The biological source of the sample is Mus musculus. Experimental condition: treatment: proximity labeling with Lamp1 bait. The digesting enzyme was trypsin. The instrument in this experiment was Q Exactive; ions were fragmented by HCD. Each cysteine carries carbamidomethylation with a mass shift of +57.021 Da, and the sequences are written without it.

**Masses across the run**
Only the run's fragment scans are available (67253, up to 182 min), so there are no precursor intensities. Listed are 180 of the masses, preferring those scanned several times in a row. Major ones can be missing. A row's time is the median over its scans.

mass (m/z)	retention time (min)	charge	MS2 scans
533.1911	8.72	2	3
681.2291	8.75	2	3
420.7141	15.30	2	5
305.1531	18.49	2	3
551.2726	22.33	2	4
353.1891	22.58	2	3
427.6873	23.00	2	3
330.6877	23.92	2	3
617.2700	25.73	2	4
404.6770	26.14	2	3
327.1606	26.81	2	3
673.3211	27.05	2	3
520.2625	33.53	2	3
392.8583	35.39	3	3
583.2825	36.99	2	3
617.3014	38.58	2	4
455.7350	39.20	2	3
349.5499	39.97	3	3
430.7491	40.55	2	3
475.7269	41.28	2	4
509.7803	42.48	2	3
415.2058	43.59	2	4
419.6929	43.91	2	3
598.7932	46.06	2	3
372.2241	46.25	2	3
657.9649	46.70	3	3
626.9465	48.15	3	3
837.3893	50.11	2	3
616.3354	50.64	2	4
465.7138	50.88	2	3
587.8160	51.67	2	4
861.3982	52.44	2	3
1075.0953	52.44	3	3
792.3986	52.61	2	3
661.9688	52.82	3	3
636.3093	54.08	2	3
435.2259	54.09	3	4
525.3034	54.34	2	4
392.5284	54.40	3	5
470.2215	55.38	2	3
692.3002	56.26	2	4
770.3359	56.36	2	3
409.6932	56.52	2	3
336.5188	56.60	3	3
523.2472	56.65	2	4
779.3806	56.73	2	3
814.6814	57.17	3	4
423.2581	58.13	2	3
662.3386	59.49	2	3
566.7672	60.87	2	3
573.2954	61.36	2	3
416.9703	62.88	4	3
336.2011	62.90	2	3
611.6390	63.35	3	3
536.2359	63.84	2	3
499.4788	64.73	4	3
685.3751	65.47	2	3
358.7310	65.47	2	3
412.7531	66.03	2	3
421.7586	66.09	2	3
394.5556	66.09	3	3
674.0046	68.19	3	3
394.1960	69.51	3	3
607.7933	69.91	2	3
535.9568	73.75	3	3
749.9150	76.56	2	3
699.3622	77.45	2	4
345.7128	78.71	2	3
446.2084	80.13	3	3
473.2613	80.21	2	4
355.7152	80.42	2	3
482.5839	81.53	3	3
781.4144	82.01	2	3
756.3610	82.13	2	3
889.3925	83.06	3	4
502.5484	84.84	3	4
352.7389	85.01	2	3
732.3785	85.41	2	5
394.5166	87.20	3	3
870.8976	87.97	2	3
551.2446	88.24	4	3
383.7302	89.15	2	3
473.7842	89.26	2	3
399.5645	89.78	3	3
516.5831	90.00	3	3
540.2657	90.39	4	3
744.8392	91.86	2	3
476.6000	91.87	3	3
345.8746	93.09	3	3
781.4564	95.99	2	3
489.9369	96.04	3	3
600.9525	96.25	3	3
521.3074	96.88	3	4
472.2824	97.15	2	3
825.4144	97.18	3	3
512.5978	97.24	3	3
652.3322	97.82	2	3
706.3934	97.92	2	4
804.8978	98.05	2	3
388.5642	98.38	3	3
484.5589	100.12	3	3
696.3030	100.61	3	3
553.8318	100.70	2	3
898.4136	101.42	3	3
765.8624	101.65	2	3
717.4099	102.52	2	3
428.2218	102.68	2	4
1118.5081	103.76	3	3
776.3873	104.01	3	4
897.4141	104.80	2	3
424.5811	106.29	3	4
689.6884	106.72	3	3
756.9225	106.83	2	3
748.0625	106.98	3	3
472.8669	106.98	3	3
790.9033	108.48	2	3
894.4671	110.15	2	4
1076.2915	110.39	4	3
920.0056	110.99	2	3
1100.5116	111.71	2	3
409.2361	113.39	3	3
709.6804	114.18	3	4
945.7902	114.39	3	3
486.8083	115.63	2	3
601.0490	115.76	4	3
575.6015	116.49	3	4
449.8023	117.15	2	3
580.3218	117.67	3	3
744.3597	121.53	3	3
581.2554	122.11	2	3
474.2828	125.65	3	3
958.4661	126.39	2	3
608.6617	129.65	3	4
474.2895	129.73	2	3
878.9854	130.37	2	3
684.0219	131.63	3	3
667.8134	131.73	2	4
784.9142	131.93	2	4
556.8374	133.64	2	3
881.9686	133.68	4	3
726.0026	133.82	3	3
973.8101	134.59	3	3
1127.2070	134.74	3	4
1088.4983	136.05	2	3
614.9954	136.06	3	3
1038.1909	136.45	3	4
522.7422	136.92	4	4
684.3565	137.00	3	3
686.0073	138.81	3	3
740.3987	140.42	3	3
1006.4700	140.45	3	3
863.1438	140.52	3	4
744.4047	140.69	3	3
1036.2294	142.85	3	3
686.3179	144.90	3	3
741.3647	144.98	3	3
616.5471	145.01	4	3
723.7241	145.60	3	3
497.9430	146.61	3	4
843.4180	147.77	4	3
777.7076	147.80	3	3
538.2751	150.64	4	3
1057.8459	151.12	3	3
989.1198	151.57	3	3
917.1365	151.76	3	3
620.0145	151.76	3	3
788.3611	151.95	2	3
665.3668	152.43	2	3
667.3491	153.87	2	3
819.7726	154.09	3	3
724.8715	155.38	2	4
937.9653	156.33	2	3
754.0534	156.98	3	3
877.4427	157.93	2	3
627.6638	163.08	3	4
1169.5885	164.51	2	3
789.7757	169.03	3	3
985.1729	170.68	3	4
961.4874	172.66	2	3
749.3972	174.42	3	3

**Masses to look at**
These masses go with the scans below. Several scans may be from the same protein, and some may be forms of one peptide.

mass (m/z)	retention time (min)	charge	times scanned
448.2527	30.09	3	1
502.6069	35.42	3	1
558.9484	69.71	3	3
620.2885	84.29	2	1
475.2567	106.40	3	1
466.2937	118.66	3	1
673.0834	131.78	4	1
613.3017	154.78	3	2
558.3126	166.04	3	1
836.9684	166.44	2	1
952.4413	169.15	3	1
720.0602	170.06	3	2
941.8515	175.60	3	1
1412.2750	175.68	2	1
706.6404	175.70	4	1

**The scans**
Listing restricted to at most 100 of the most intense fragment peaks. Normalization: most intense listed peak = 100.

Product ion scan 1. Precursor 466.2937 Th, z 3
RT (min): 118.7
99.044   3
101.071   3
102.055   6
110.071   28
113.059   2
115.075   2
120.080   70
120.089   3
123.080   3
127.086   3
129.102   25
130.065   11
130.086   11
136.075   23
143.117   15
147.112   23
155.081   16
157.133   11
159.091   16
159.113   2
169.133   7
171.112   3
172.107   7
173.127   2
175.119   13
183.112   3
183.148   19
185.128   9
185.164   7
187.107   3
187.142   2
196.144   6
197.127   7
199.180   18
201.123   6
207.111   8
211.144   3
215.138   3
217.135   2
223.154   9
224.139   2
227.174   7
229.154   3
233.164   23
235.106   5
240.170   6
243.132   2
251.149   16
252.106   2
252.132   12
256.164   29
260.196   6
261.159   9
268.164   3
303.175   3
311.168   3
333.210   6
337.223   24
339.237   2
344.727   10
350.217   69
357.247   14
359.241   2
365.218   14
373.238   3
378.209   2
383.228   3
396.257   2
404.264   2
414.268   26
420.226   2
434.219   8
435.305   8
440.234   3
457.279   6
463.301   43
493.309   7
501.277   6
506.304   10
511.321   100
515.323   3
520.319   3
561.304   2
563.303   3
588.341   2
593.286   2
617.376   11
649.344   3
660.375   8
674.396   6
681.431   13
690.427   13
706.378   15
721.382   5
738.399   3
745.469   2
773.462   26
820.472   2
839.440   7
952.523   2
Marked peaks:
y5 511.321
b3 350.217
b4 463.301
y5++ 256.164
immonium H 110.071
y4 414.268
b8 773.462
y1-H2O 129.102
y1 147.112
y3 357.247
int(LPGP) 365.218
y7 681.431
int(PGP) 252.132
b6 617.376
y1-NH3 130.086
a4 435.305
a2 185.164
y2 260.196
int(IPG) 268.164
int(PGVG) 311.168
y4-H2O 396.257
y3-H2O 339.237
a8 745.469
Likeliest peptide: LVHIPGVGLPGPIK - secure
Source protein: Serine/threonine-protein kinase 11-interacting protein (Stk11ip, Q3TAA7)
Apparently also in the isolation window: LFIALTGLQHAGR [z=3] - y1 175.119, b2 261.159, y3 303.175, y4 440.234, y7 738.399, y8 839.440, y9 952.523

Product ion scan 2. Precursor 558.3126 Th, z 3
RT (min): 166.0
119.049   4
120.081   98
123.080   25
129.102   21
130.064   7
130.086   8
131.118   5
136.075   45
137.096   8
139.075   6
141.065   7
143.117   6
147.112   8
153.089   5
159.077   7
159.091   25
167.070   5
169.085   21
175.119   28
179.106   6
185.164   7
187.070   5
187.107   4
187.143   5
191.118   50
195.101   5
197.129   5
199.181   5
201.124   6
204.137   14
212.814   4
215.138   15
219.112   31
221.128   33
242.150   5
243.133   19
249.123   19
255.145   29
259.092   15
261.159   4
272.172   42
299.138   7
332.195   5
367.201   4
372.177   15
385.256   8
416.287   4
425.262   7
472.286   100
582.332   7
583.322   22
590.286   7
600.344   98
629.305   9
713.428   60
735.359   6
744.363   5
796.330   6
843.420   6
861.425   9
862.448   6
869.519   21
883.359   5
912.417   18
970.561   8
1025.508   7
Marked peaks:
y4 472.286
immonium F 120.081
y5 600.344
y6 713.428
a2 191.118
y2 272.172
b2 219.112
y2-NH3 255.145
y1 175.119
y5-NH3 583.322
y8 869.519
int(LE) 243.133
int(LT) 215.138
int(LEE) 372.177
int(EE) 259.092
b8 861.425
y9 970.561
y3 385.256
int(TG-H2O) 141.065
int(TG) 159.077
y5-H2O 582.332
b5 590.286
int(SL) 201.124
b8-H2O 843.420
b3 332.195
int(LT-CO) 187.143
int(LT-H2O) 197.129
int(LQ) 242.150
int(FL) 261.159
Likeliest peptide: AFLEELTGVLQSLPR - secure
Source protein: Serine/threonine-protein kinase 11-interacting protein (Stk11ip, Q3TAA7)

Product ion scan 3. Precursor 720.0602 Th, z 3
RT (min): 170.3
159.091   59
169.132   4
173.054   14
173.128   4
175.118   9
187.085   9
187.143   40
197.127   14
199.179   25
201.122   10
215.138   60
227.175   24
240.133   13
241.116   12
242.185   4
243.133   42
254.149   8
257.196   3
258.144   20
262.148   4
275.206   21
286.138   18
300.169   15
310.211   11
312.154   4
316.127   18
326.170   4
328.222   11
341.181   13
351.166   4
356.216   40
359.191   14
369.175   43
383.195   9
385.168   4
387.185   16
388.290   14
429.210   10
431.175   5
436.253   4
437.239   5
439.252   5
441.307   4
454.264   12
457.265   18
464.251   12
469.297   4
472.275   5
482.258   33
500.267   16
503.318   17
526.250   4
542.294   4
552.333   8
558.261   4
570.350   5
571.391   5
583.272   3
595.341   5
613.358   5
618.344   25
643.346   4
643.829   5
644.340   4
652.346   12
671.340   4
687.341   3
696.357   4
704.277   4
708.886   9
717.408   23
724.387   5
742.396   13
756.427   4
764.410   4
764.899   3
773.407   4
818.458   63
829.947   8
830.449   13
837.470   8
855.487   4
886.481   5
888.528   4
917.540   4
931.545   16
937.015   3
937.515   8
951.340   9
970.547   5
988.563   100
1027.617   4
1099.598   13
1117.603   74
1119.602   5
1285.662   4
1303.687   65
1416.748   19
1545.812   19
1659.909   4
Marked peaks:
y9 988.563
y10 1117.603
y11 1303.687
y7 818.458
int(LT) 215.138
immonium W 159.091
b4-H2O 369.175
int(IE) 243.133
int(LT-CO) 187.143
int(LIE) 356.216
b5-H2O 482.258
y5 618.344
int(LI-CO) 199.179
int(LI) 227.175
y6 717.408
y2 275.206
a3 258.144
y13 1545.812
y12 1416.748
y8-H2O++ 457.265
b3 286.138
int(WE) 316.127
y4 503.318
y8 931.545
b5 500.267
b4 387.185
int(LW) 300.169
b2 173.054
int(LT-H2O) 197.127
a4 359.191
y3 388.290
y14++ isotope 830.449
y10-H2O 1099.598
b7 742.396
y11++ 652.346
int(LTL-H2O) 310.211
int(LTL) 328.222
int(TV) 201.122
int(ELW) 429.210
y12++ 708.886
y14++ 829.947
b8-H2O 837.470
b7-H2O 724.387
b6 613.358
y9-H2O 970.547
y15++ 886.481
int(TVDD) 431.175
a5 472.275
y11-NH3++ 643.829
b6-H2O 595.341
int(LTLI) 441.307
int(IELW) 542.294
y13++ 773.407
int(TV-CO) 173.128
y13-H2O++ 764.410
y11-H2O 1285.662
y11-H2O++ 643.346
int(LIEL) 469.297
int(IK) 242.185
b8 855.487
y16++ 937.015
y2-H2O 257.196
y13-NH3++ 764.899
Likeliest peptide: N[Deamidated]GLTLIELWEGLTVDDIKK - secure
Source protein: Succinyl-CoA:3-ketoacid coenzyme A transferase 1, mitochondrial (Oxct1, Q9D0K2)

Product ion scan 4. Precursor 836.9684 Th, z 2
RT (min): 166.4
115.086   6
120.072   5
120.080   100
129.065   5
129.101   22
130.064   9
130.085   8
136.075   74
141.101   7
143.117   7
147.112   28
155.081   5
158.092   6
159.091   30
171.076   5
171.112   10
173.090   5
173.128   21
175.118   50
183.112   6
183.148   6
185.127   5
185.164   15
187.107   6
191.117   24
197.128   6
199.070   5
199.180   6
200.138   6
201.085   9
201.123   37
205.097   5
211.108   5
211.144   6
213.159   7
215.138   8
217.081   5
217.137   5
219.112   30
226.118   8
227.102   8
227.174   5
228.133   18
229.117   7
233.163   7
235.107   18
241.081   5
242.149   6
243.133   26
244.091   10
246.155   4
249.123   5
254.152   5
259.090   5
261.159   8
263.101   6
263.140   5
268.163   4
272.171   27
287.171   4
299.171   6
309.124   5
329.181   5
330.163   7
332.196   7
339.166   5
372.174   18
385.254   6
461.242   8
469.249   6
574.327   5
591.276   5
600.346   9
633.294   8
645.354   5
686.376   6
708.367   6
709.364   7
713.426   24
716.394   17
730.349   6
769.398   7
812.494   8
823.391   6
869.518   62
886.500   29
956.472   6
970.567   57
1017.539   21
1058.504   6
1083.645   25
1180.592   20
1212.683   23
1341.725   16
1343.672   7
The same neutral mass as scan 2, at another charge and at about the same time. Recurring here: scan 2's b3, y1, y2, y3, y5, y6, y8 and y9.
Marked peaks:
immonium F 120.080
y8 869.518
y9 970.567
y1 175.118
b2 219.112
y2 272.171
y10 1083.645
a2 191.117
y6 713.426
y11 1212.683
int(LEE) 372.174
y12 1341.725
y5 600.346
y7 812.494
b4 461.242
b3 332.196
y1-NH3 158.092
y3 385.254
int(LQS) 329.181
Likeliest peptide: AFLEELTGVLQSLPR - secure
Source protein: Serine/threonine-protein kinase 11-interacting protein (Stk11ip, Q3TAA7)

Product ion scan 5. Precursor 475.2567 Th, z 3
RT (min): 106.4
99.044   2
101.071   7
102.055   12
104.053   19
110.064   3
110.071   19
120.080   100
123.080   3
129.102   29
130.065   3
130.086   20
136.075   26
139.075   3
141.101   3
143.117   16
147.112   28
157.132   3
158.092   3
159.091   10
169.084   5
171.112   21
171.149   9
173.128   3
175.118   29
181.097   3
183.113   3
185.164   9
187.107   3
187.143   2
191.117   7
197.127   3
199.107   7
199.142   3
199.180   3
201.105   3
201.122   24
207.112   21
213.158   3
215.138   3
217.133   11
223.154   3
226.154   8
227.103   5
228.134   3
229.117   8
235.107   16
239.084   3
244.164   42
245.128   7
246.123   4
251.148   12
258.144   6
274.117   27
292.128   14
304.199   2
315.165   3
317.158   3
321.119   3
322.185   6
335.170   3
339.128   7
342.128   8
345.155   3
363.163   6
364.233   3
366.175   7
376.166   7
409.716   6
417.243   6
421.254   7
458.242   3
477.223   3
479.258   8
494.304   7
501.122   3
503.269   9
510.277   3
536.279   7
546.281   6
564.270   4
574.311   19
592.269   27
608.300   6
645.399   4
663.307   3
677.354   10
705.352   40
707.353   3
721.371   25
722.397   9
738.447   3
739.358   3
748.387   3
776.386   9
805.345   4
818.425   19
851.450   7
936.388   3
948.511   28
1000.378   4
Marked peaks:
immonium F 120.080
y2 244.164
int(PEDIHI) 705.352
y1-H2O 129.102
y8 948.511
y1 147.112
int(GSF-H2O) 274.117
int(PEDIH) 592.269
b2 171.112
y1-NH3 130.086
immonium H 110.071
a2 143.117
int(GSF) 292.128
immonium E 102.055
int(DIHI) 479.258
int(PED) 342.128
y2-H2O 226.154
y7 851.450
int(DIH) 366.175
y4 494.304
b3 258.144
int(GSFA) 363.163
b5-H2O 458.242
int(IHI) 364.233
y9++ 510.277
y5++ 304.199
Likeliest peptide: IGSFAPEDIHIPK - secure
Source protein: Succinyl-CoA:3-ketoacid coenzyme A transferase 1, mitochondrial (Oxct1, Q9D0K2)

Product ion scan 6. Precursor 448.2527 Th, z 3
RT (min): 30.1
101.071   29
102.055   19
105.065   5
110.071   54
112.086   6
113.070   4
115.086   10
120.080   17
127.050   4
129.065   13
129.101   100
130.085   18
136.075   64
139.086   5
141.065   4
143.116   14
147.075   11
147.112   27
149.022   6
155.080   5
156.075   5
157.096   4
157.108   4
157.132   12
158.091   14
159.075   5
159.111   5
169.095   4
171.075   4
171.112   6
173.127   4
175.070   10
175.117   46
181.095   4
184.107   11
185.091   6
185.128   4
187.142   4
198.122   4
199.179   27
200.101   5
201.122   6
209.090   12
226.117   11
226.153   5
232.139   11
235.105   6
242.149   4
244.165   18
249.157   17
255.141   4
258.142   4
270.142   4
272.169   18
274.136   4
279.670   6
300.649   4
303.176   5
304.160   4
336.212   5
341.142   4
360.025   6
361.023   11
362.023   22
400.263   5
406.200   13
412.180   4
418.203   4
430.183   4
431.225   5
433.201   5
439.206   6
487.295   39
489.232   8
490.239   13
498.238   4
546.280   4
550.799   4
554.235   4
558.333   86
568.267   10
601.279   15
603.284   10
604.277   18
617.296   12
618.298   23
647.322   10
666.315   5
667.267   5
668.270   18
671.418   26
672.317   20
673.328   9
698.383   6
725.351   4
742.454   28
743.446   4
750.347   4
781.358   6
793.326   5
Marked peaks:
y5 558.333
y1 175.117
y4 487.295
y7 742.454
y6 671.418
b7 672.317
y2 272.169
y1-NH3 158.091
b2-NH3 226.117
immonium R-NH3 112.086
y5++ 279.670
y3 400.263
y6++ 336.212
b2-H2O++ 113.070
int(SVA) 258.142
y11++ 550.799
b3-NH3 341.142
b3-NH3++ 171.075
y2-NH3 255.141
y1-H2O 157.108
Likeliest peptide: NKDGSVAIASKPR - secure
Source protein: Succinyl-CoA:3-ketoacid coenzyme A transferase 1, mitochondrial (Oxct1, Q9D0K2)

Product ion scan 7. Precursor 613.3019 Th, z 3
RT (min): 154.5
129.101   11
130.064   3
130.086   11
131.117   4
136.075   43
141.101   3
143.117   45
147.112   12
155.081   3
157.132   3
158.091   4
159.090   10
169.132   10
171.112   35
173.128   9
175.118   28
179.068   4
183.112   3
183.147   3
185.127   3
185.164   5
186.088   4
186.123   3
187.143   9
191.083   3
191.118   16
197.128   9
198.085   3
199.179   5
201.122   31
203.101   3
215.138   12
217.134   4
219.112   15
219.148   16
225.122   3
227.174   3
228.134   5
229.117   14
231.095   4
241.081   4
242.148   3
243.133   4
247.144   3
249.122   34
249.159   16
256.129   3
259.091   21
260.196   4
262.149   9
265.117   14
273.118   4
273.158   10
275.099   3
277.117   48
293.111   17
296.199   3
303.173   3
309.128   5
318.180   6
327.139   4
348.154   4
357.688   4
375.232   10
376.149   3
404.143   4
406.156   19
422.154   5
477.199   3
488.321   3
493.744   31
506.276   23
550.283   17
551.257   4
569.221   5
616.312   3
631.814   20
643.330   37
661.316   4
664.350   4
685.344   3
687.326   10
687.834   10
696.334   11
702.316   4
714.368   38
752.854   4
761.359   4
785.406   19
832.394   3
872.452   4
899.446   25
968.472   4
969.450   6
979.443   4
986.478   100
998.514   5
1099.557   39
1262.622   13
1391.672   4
Marked peaks:
y9 986.478
int(FE) 277.117
a2 143.117
immonium Y 136.075
y10 1099.557
y6 714.368
y5 643.330
b2 171.112
int(FE-CO) 249.122
y9++ 493.744
int(IS) 201.122
y1 175.118
y8 899.446
y4 506.276
int(EE) 259.091
y11++ 631.814
y7 785.406
int(FEE) 406.156
y10++ 550.283
int(EY) 293.111
int(AF-CO) 191.118
int(AF) 219.112
int(EY-CO) 265.117
y11 1262.622
y12++ 696.334
y3 375.232
y12-H2O++ 687.326
int(IS-CO) 173.128
y2 262.149
y9-NH3 969.450
b3 318.180
int(FEEY) 569.221
int(EEY) 422.154
int(EE-CO) 231.095
y1-NH3 158.091
int(AFE) 348.154
int(NA) 186.088
int(EEY-H2O) 404.143
y9-H2O 968.472
y12 1391.672
int(EE-H2O) 241.081
y6++ 357.688
int(SNA) 273.118
int(IS-H2O) 183.112
b15++ 832.394
int(AFEE) 477.199
int(EY-H2O) 275.099
Likeliest peptide: VAFEEYISNAAHMLSR - secure
Source protein: Triple functional domain protein (Trio, Q0KL02)

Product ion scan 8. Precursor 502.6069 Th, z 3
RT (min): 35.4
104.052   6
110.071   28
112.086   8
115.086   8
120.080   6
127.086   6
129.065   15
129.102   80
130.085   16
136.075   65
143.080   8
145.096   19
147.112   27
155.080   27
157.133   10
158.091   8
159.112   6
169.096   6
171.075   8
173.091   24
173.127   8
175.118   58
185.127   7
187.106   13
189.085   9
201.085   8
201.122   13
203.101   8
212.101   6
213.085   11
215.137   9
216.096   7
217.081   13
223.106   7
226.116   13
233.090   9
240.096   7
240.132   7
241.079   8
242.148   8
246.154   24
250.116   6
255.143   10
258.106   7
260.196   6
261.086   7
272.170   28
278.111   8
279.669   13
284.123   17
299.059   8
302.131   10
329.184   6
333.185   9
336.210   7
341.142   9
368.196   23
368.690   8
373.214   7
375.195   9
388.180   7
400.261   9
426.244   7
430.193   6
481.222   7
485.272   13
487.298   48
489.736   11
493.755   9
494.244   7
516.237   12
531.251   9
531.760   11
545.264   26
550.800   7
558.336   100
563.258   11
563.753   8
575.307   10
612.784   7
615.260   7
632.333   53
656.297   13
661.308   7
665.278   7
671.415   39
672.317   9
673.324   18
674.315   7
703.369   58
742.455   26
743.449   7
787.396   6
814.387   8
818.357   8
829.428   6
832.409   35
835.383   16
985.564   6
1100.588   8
Against scan 6, the neutral mass is about 163.06 Da heavier. Shared peaks include scan 6's y3, y4, y5, y5++, y6, y6++, y7 and y11++. Moved by the same mass: that scan's b7 to 835.383 (b8 here).
Marked peaks:
y5 558.336
immonium Y 136.075
y1 175.118
y4 487.298
y6 671.415
y2 272.170
b11-NH3++ 545.264
y7 742.455
b8 835.383
y5++ 279.669
y2-NH3 255.143
y3 400.261
y11 1100.588
immonium R-NH3 112.086
b2 278.111
b8-NH3 818.357
y1-NH3 158.091
int(KDGS) 388.180
b2-NH3 261.086
y11++ 550.800
b6 665.278
y6++ 336.210
a2 250.116
y10 985.564
Likeliest peptide: YNKDGSVAIASKPR - secure
Source protein: Succinyl-CoA:3-ketoacid coenzyme A transferase 1, mitochondrial (Oxct1, Q9D0K2)

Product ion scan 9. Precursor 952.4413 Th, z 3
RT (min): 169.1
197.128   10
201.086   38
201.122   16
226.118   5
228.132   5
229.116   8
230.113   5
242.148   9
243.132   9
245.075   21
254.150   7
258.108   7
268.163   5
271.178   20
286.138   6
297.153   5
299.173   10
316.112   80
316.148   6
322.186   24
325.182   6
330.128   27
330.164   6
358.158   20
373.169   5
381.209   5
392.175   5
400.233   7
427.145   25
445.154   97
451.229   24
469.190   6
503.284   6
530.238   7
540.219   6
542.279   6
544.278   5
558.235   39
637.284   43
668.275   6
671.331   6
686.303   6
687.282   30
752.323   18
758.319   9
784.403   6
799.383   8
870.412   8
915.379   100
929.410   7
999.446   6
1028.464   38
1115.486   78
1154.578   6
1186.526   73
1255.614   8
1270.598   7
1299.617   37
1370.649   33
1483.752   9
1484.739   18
Marked peaks:
y7 915.379
b4 445.154
int(AED) 316.112
y9 1115.486
y10 1186.526
y5 637.284
b5 558.235
y8 1028.464
b2 201.086
y11 1299.617
y12 1370.649
b6 687.282
b3 330.128
b4-H2O 427.145
y3 451.229
y2 322.186
int(ED) 245.075
int(EDL) 358.158
y6 752.323
int(SI) 201.122
b7 758.319
y13 1483.752
int(LE) 243.132
int(DL) 229.116
int(QE) 258.108
int(QE-CO) 230.113
y3++ 226.118
Likeliest peptide: [Acetyl]-SAEDLEAQEDELLALASIYDADEFR - secure
Source protein: E3 ubiquitin-protein ligase RNF14 (Rnf14, Q9JI90)

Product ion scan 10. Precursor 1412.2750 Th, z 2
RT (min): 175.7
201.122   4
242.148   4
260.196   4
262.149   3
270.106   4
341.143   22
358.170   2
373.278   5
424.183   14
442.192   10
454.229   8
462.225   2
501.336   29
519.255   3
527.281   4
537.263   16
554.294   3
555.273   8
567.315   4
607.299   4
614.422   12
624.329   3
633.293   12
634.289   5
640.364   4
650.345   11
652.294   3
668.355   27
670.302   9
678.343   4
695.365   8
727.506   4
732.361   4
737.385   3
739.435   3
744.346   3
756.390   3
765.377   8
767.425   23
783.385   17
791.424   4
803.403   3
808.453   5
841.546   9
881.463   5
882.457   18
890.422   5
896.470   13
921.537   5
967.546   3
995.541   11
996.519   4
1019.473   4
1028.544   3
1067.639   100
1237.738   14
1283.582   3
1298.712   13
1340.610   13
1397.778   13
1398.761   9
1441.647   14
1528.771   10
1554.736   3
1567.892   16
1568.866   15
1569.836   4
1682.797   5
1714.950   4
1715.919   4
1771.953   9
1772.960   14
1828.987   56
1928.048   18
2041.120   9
Marked peaks:
y10 1067.639
y18 1828.987
y5 501.336
int(PEN) 341.143
y19 1928.048
b8 783.385
y15 1567.892
y17 isotope 1772.960
y12 1237.738
y13 1397.778
b9 896.470
y6 614.422
b10 995.541
int(PN[Deamidated]GAT) 442.192
y20 2041.120
b7 670.302
y8 841.546
y17 1771.953
int(PN[Deamidated]GATL) 555.273
int(IPEN) 454.229
b8-H2O 765.377
y3 373.278
y16 1714.950
int(PENLI) 567.315
int(PN[Deamidated]G) 270.106
y7 727.506
y2 260.196
a2 201.122
int(IGA) 242.148
b7-H2O 652.294
int(PENLIG) 624.329
a10 967.546
Likeliest peptide: DIPN[Deamidated]GATLLVGGFGLCGIPENLIGALLK - probable
Source protein: Succinyl-CoA:3-ketoacid coenzyme A transferase 1, mitochondrial (Oxct1, Q9D0K2)

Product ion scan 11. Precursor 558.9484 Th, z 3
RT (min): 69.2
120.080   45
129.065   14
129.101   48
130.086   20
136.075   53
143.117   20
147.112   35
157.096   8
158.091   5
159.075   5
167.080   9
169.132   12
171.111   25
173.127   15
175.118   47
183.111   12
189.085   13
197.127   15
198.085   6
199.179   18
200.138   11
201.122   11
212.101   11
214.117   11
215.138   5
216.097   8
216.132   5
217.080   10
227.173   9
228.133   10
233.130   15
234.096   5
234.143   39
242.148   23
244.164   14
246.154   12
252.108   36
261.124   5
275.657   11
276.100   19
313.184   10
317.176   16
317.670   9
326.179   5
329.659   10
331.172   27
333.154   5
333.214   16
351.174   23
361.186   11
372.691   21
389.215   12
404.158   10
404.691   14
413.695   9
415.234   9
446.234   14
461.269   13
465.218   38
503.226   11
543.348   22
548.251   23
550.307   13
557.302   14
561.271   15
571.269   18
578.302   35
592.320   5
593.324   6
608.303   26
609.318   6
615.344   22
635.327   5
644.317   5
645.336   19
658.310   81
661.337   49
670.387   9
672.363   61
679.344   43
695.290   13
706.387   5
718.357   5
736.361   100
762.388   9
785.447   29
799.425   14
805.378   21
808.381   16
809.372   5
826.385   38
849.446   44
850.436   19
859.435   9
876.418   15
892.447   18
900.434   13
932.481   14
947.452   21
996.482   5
Marked peaks:
y7 736.361
y7-CH4SO 672.363
b7-H2O 661.337
y1-H2O 129.101
y8 849.446
b7 679.344
y2 234.143
b5 465.218
b8 826.385
b3 252.108
b6 578.302
y1 147.112
y8-CH4SO 785.447
b7-H2O++ 331.172
y5 608.303
int(LGA) 242.148
b4 351.174
y6-CH4SO 615.344
y1-NH3 130.086
int(GAM[Oxidation]) 276.100
y3 333.214
b6-NH3 561.271
b8-H2O++ 404.691
y9-CH4SO 932.481
a6 550.307
y4 461.269
int(GAM[Oxidation]Q) 404.158
b8-CH4SO 762.388
b8++ 413.695
y7-H2O 718.357
b3-H2O 234.096
y2-H2O 216.132
b10 996.482
Likeliest peptide: GGHVNLTM[Oxidation]LGAM[Oxidation]QVSK - secure
Source protein: Succinyl-CoA:3-ketoacid coenzyme A transferase 1, mitochondrial (Oxct1, Q9D0K2)

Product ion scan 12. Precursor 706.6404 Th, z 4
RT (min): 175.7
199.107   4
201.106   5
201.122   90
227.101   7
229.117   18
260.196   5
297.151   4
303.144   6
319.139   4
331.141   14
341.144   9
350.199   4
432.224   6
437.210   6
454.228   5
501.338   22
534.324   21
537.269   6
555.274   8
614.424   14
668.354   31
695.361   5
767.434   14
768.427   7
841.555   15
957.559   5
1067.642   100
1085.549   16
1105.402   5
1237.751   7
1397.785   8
Same neutral mass as scan 10, at another charge and at about the same time. Shared peaks include that scan's y2, y5, y6, y8, y10, y12 and y13.
Marked peaks:
y10 1067.642
a2 201.122
y5 501.338
y10++ 534.324
b2 229.117
y8 841.555
int(GLC) 331.141
y6 614.424
int(PEN) 341.144
int(PN[Deamidated]GATL) 555.274
y13 1397.785
y12 1237.751
int(PE) 227.101
int(IPEN) 454.228
y2 260.196
int(GGFG) 319.139
int(PE-CO) 199.107
Likeliest peptide: DIPN[Deamidated]GATLLVGGFGLCGIPENLIGALLK - favoured or DIPNGATLLVGGFGLCGIPENLIGALLK via the M+1 peak - outside chance
Either deamidation, or the instrument picked a heavier isotope.
Source protein: Succinyl-CoA:3-ketoacid coenzyme A transferase 1, mitochondrial (Oxct1, Q9D0K2)

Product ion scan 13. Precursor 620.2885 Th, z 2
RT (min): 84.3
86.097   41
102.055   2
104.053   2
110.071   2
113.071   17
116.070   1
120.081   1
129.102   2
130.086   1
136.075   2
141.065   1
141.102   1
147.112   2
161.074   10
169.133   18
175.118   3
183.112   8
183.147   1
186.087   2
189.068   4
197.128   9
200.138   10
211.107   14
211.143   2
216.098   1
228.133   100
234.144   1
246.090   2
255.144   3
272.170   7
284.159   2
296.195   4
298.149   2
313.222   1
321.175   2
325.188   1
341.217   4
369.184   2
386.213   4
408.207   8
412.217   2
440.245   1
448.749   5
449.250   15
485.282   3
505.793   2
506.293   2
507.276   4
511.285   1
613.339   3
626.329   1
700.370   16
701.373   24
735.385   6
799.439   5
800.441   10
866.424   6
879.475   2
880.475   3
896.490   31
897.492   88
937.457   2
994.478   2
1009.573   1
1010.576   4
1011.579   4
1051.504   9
Marked peaks:
immonium L/I 86.097
a2 161.074
y11 1051.504
y4 408.207
y7 735.385
y8 866.424
b2 189.068
y5 507.276
immonium M 104.053
y3 321.175
y1-H2O 129.102
y1 147.112
y9 937.457
y10 994.478
b3 246.090
y2 234.144
y1-NH3 130.086
Likeliest peptide: GMGGAMDLVSSSK - secure
Source protein: Succinyl-CoA:3-ketoacid coenzyme A transferase 1, mitochondrial (Oxct1, Q9D0K2)
Apparently also in the isolation window: LNIPVSQVNPR [z=2] - y1 175.118, b2 228.133, y2 272.170, b3 341.217, y3 386.213, y4 485.282, y5 613.339, y6 700.370, y7 799.439, y8 896.490, y9 1009.573

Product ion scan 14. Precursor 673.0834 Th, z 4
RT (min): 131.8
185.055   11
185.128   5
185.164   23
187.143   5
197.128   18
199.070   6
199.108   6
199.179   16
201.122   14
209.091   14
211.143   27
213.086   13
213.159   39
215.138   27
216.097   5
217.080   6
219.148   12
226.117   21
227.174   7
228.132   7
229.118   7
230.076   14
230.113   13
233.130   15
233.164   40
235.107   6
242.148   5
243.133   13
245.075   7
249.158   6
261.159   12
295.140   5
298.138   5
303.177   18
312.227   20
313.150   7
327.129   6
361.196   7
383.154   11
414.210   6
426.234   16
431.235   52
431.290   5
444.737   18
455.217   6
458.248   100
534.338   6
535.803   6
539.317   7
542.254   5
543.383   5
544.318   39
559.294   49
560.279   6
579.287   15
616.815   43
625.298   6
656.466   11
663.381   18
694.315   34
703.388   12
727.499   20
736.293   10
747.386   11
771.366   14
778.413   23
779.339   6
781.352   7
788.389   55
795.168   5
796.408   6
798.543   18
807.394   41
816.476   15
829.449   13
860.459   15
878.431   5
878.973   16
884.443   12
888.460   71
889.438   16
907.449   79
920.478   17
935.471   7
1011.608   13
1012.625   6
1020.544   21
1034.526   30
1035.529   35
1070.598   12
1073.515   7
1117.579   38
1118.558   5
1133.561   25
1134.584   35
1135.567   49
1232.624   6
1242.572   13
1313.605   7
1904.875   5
Marked peaks:
y6 788.389
y3 431.235
y4 544.318
b2-NH3 226.117
y2 303.177
b7 771.366
y10 1242.572
b8 884.443
y7 935.471
b19++ 1073.515
y13-H2O++ 781.352
b6-H2O++ 313.150
y11 1313.605
b15++ 796.408
b4 455.217
b6-H2O 625.298
y3-NH3 414.210
b5 542.254
Likeliest peptide: NKPDSTQLILEHAGSYFDEIQQR - secure
Source protein: Triple functional domain protein (Trio, Q0KL02)
Apparently also in the isolation window: LPTNLLDQFER [z=2] - b2 211.143, b4 426.234, b5 539.317, y4 579.287, y5 694.315, y6 807.394, y7 920.478, y8 1034.526, y9 1135.567, y10 1232.624

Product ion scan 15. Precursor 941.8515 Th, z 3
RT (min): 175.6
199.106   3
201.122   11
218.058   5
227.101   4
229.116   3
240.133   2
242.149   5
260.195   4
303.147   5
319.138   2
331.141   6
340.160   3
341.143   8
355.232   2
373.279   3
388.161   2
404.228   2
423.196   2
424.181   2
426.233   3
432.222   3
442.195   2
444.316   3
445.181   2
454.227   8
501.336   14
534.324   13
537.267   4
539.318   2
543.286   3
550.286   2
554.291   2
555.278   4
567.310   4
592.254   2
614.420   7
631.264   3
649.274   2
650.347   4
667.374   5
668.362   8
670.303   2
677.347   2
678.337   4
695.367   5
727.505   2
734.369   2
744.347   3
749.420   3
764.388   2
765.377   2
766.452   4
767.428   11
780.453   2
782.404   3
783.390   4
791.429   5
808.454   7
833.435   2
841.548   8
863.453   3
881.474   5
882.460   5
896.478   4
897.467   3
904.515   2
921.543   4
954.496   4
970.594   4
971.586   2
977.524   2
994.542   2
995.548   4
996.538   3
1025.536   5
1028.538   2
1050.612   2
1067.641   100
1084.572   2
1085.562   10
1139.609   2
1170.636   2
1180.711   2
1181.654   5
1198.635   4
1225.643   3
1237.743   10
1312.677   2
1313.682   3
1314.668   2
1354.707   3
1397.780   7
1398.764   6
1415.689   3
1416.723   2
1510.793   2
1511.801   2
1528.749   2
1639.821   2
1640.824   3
The same neutral mass as scan 10, at another charge and at about the same time. Shared peaks include scan 10's y3, y5, y6, y7, y8, y10, y12 and y13.
Marked peaks:
y10 1067.641
y5 501.336
y10++ 534.324
a2 201.122
y12 1237.743
int(IPEN) 454.227
int(PEN) 341.143
y8 841.548
y13 1397.780
y6 614.420
int(GLC) 331.141
int(CG) 218.058
int(IGA) 242.149
b10 995.548
b8 783.390
int(PN[Deamidated]GATL) 555.278
int(PENLI) 567.310
int(PE) 227.101
y2 260.195
y9 970.594
b9 896.478
b2 229.116
y3 373.279
int(PE-CO) 199.106
b14 1313.682
y4 444.316
y7 727.505
int(GLCG) 388.161
int(GGFG) 319.138
b10-H2O 977.524
b7 670.303
b8-H2O 765.377
y11 1180.711
int(PN[Deamidated]GAT) 442.195
y10-NH3 1050.612
int(LIGA) 355.232
Likeliest peptide: DIPN[Deamidated]GATLLVGGFGLCGIPENLIGALLK - probable
Source protein: Succinyl-CoA:3-ketoacid coenzyme A transferase 1, mitochondrial (Oxct1, Q9D0K2)

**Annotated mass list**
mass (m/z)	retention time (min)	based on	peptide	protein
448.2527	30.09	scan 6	NKDGSVAIASKPR	Oxct1
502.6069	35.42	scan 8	YNKDGSVAIASKPR	Oxct1
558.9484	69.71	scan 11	GGHVNLTM[Oxidation]LGAM[Oxidation]QVSK	Oxct1
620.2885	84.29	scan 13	GMGGAMDLVSSSK	Oxct1
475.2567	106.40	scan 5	IGSFAPEDIHIPK	Oxct1
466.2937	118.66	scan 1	LVHIPGVGLPGPIK	Stk11ip
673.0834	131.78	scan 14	NKPDSTQLILEHAGSYFDEIQQR	Trio
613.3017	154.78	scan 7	VAFEEYISNAAHMLSR	Trio
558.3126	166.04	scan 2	AFLEELTGVLQSLPR	Stk11ip
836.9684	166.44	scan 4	AFLEELTGVLQSLPR	Stk11ip
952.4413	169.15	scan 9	[Acetyl]-SAEDLEAQEDELLALASIYDADEFR	Rnf14
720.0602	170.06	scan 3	N[Deamidated]GLTLIELWEGLTVDDIKK	Oxct1
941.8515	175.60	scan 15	DIPN[Deamidated]GATLLVGGFGLCGIPENLIGALLK	Oxct1
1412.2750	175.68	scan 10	DIPN[Deamidated]GATLLVGGFGLCGIPENLIGALLK	Oxct1
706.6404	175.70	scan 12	DIPN[Deamidated]GATLLVGGFGLCGIPENLIGALLK (uncertain)	Oxct1

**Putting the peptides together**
- Scans 1, 2 and 4: 2 peptides of Serine/threonine-protein kinase 11-interacting protein (Stk11ip, Q3TAA7). These scans cover residues 90-103 and 883-897 of its 1072 residues.
- Scans 3, 5, 6, 8, 10, 11, 12, 13 and 15: 7 peptides of Succinyl-CoA:3-ketoacid coenzyme A transferase 1, mitochondrial (Oxct1, Q9D0K2). These scans cover residues 52-79, 174-187, 251-263, 391-406, 422-434 and 482-500 of its 520 residues.
- Scans 7 and 14: 2 peptides of Triple functional domain protein (Trio, Q0KL02). These scans cover residues 218-233 and 1389-1411 of its 3102 residues.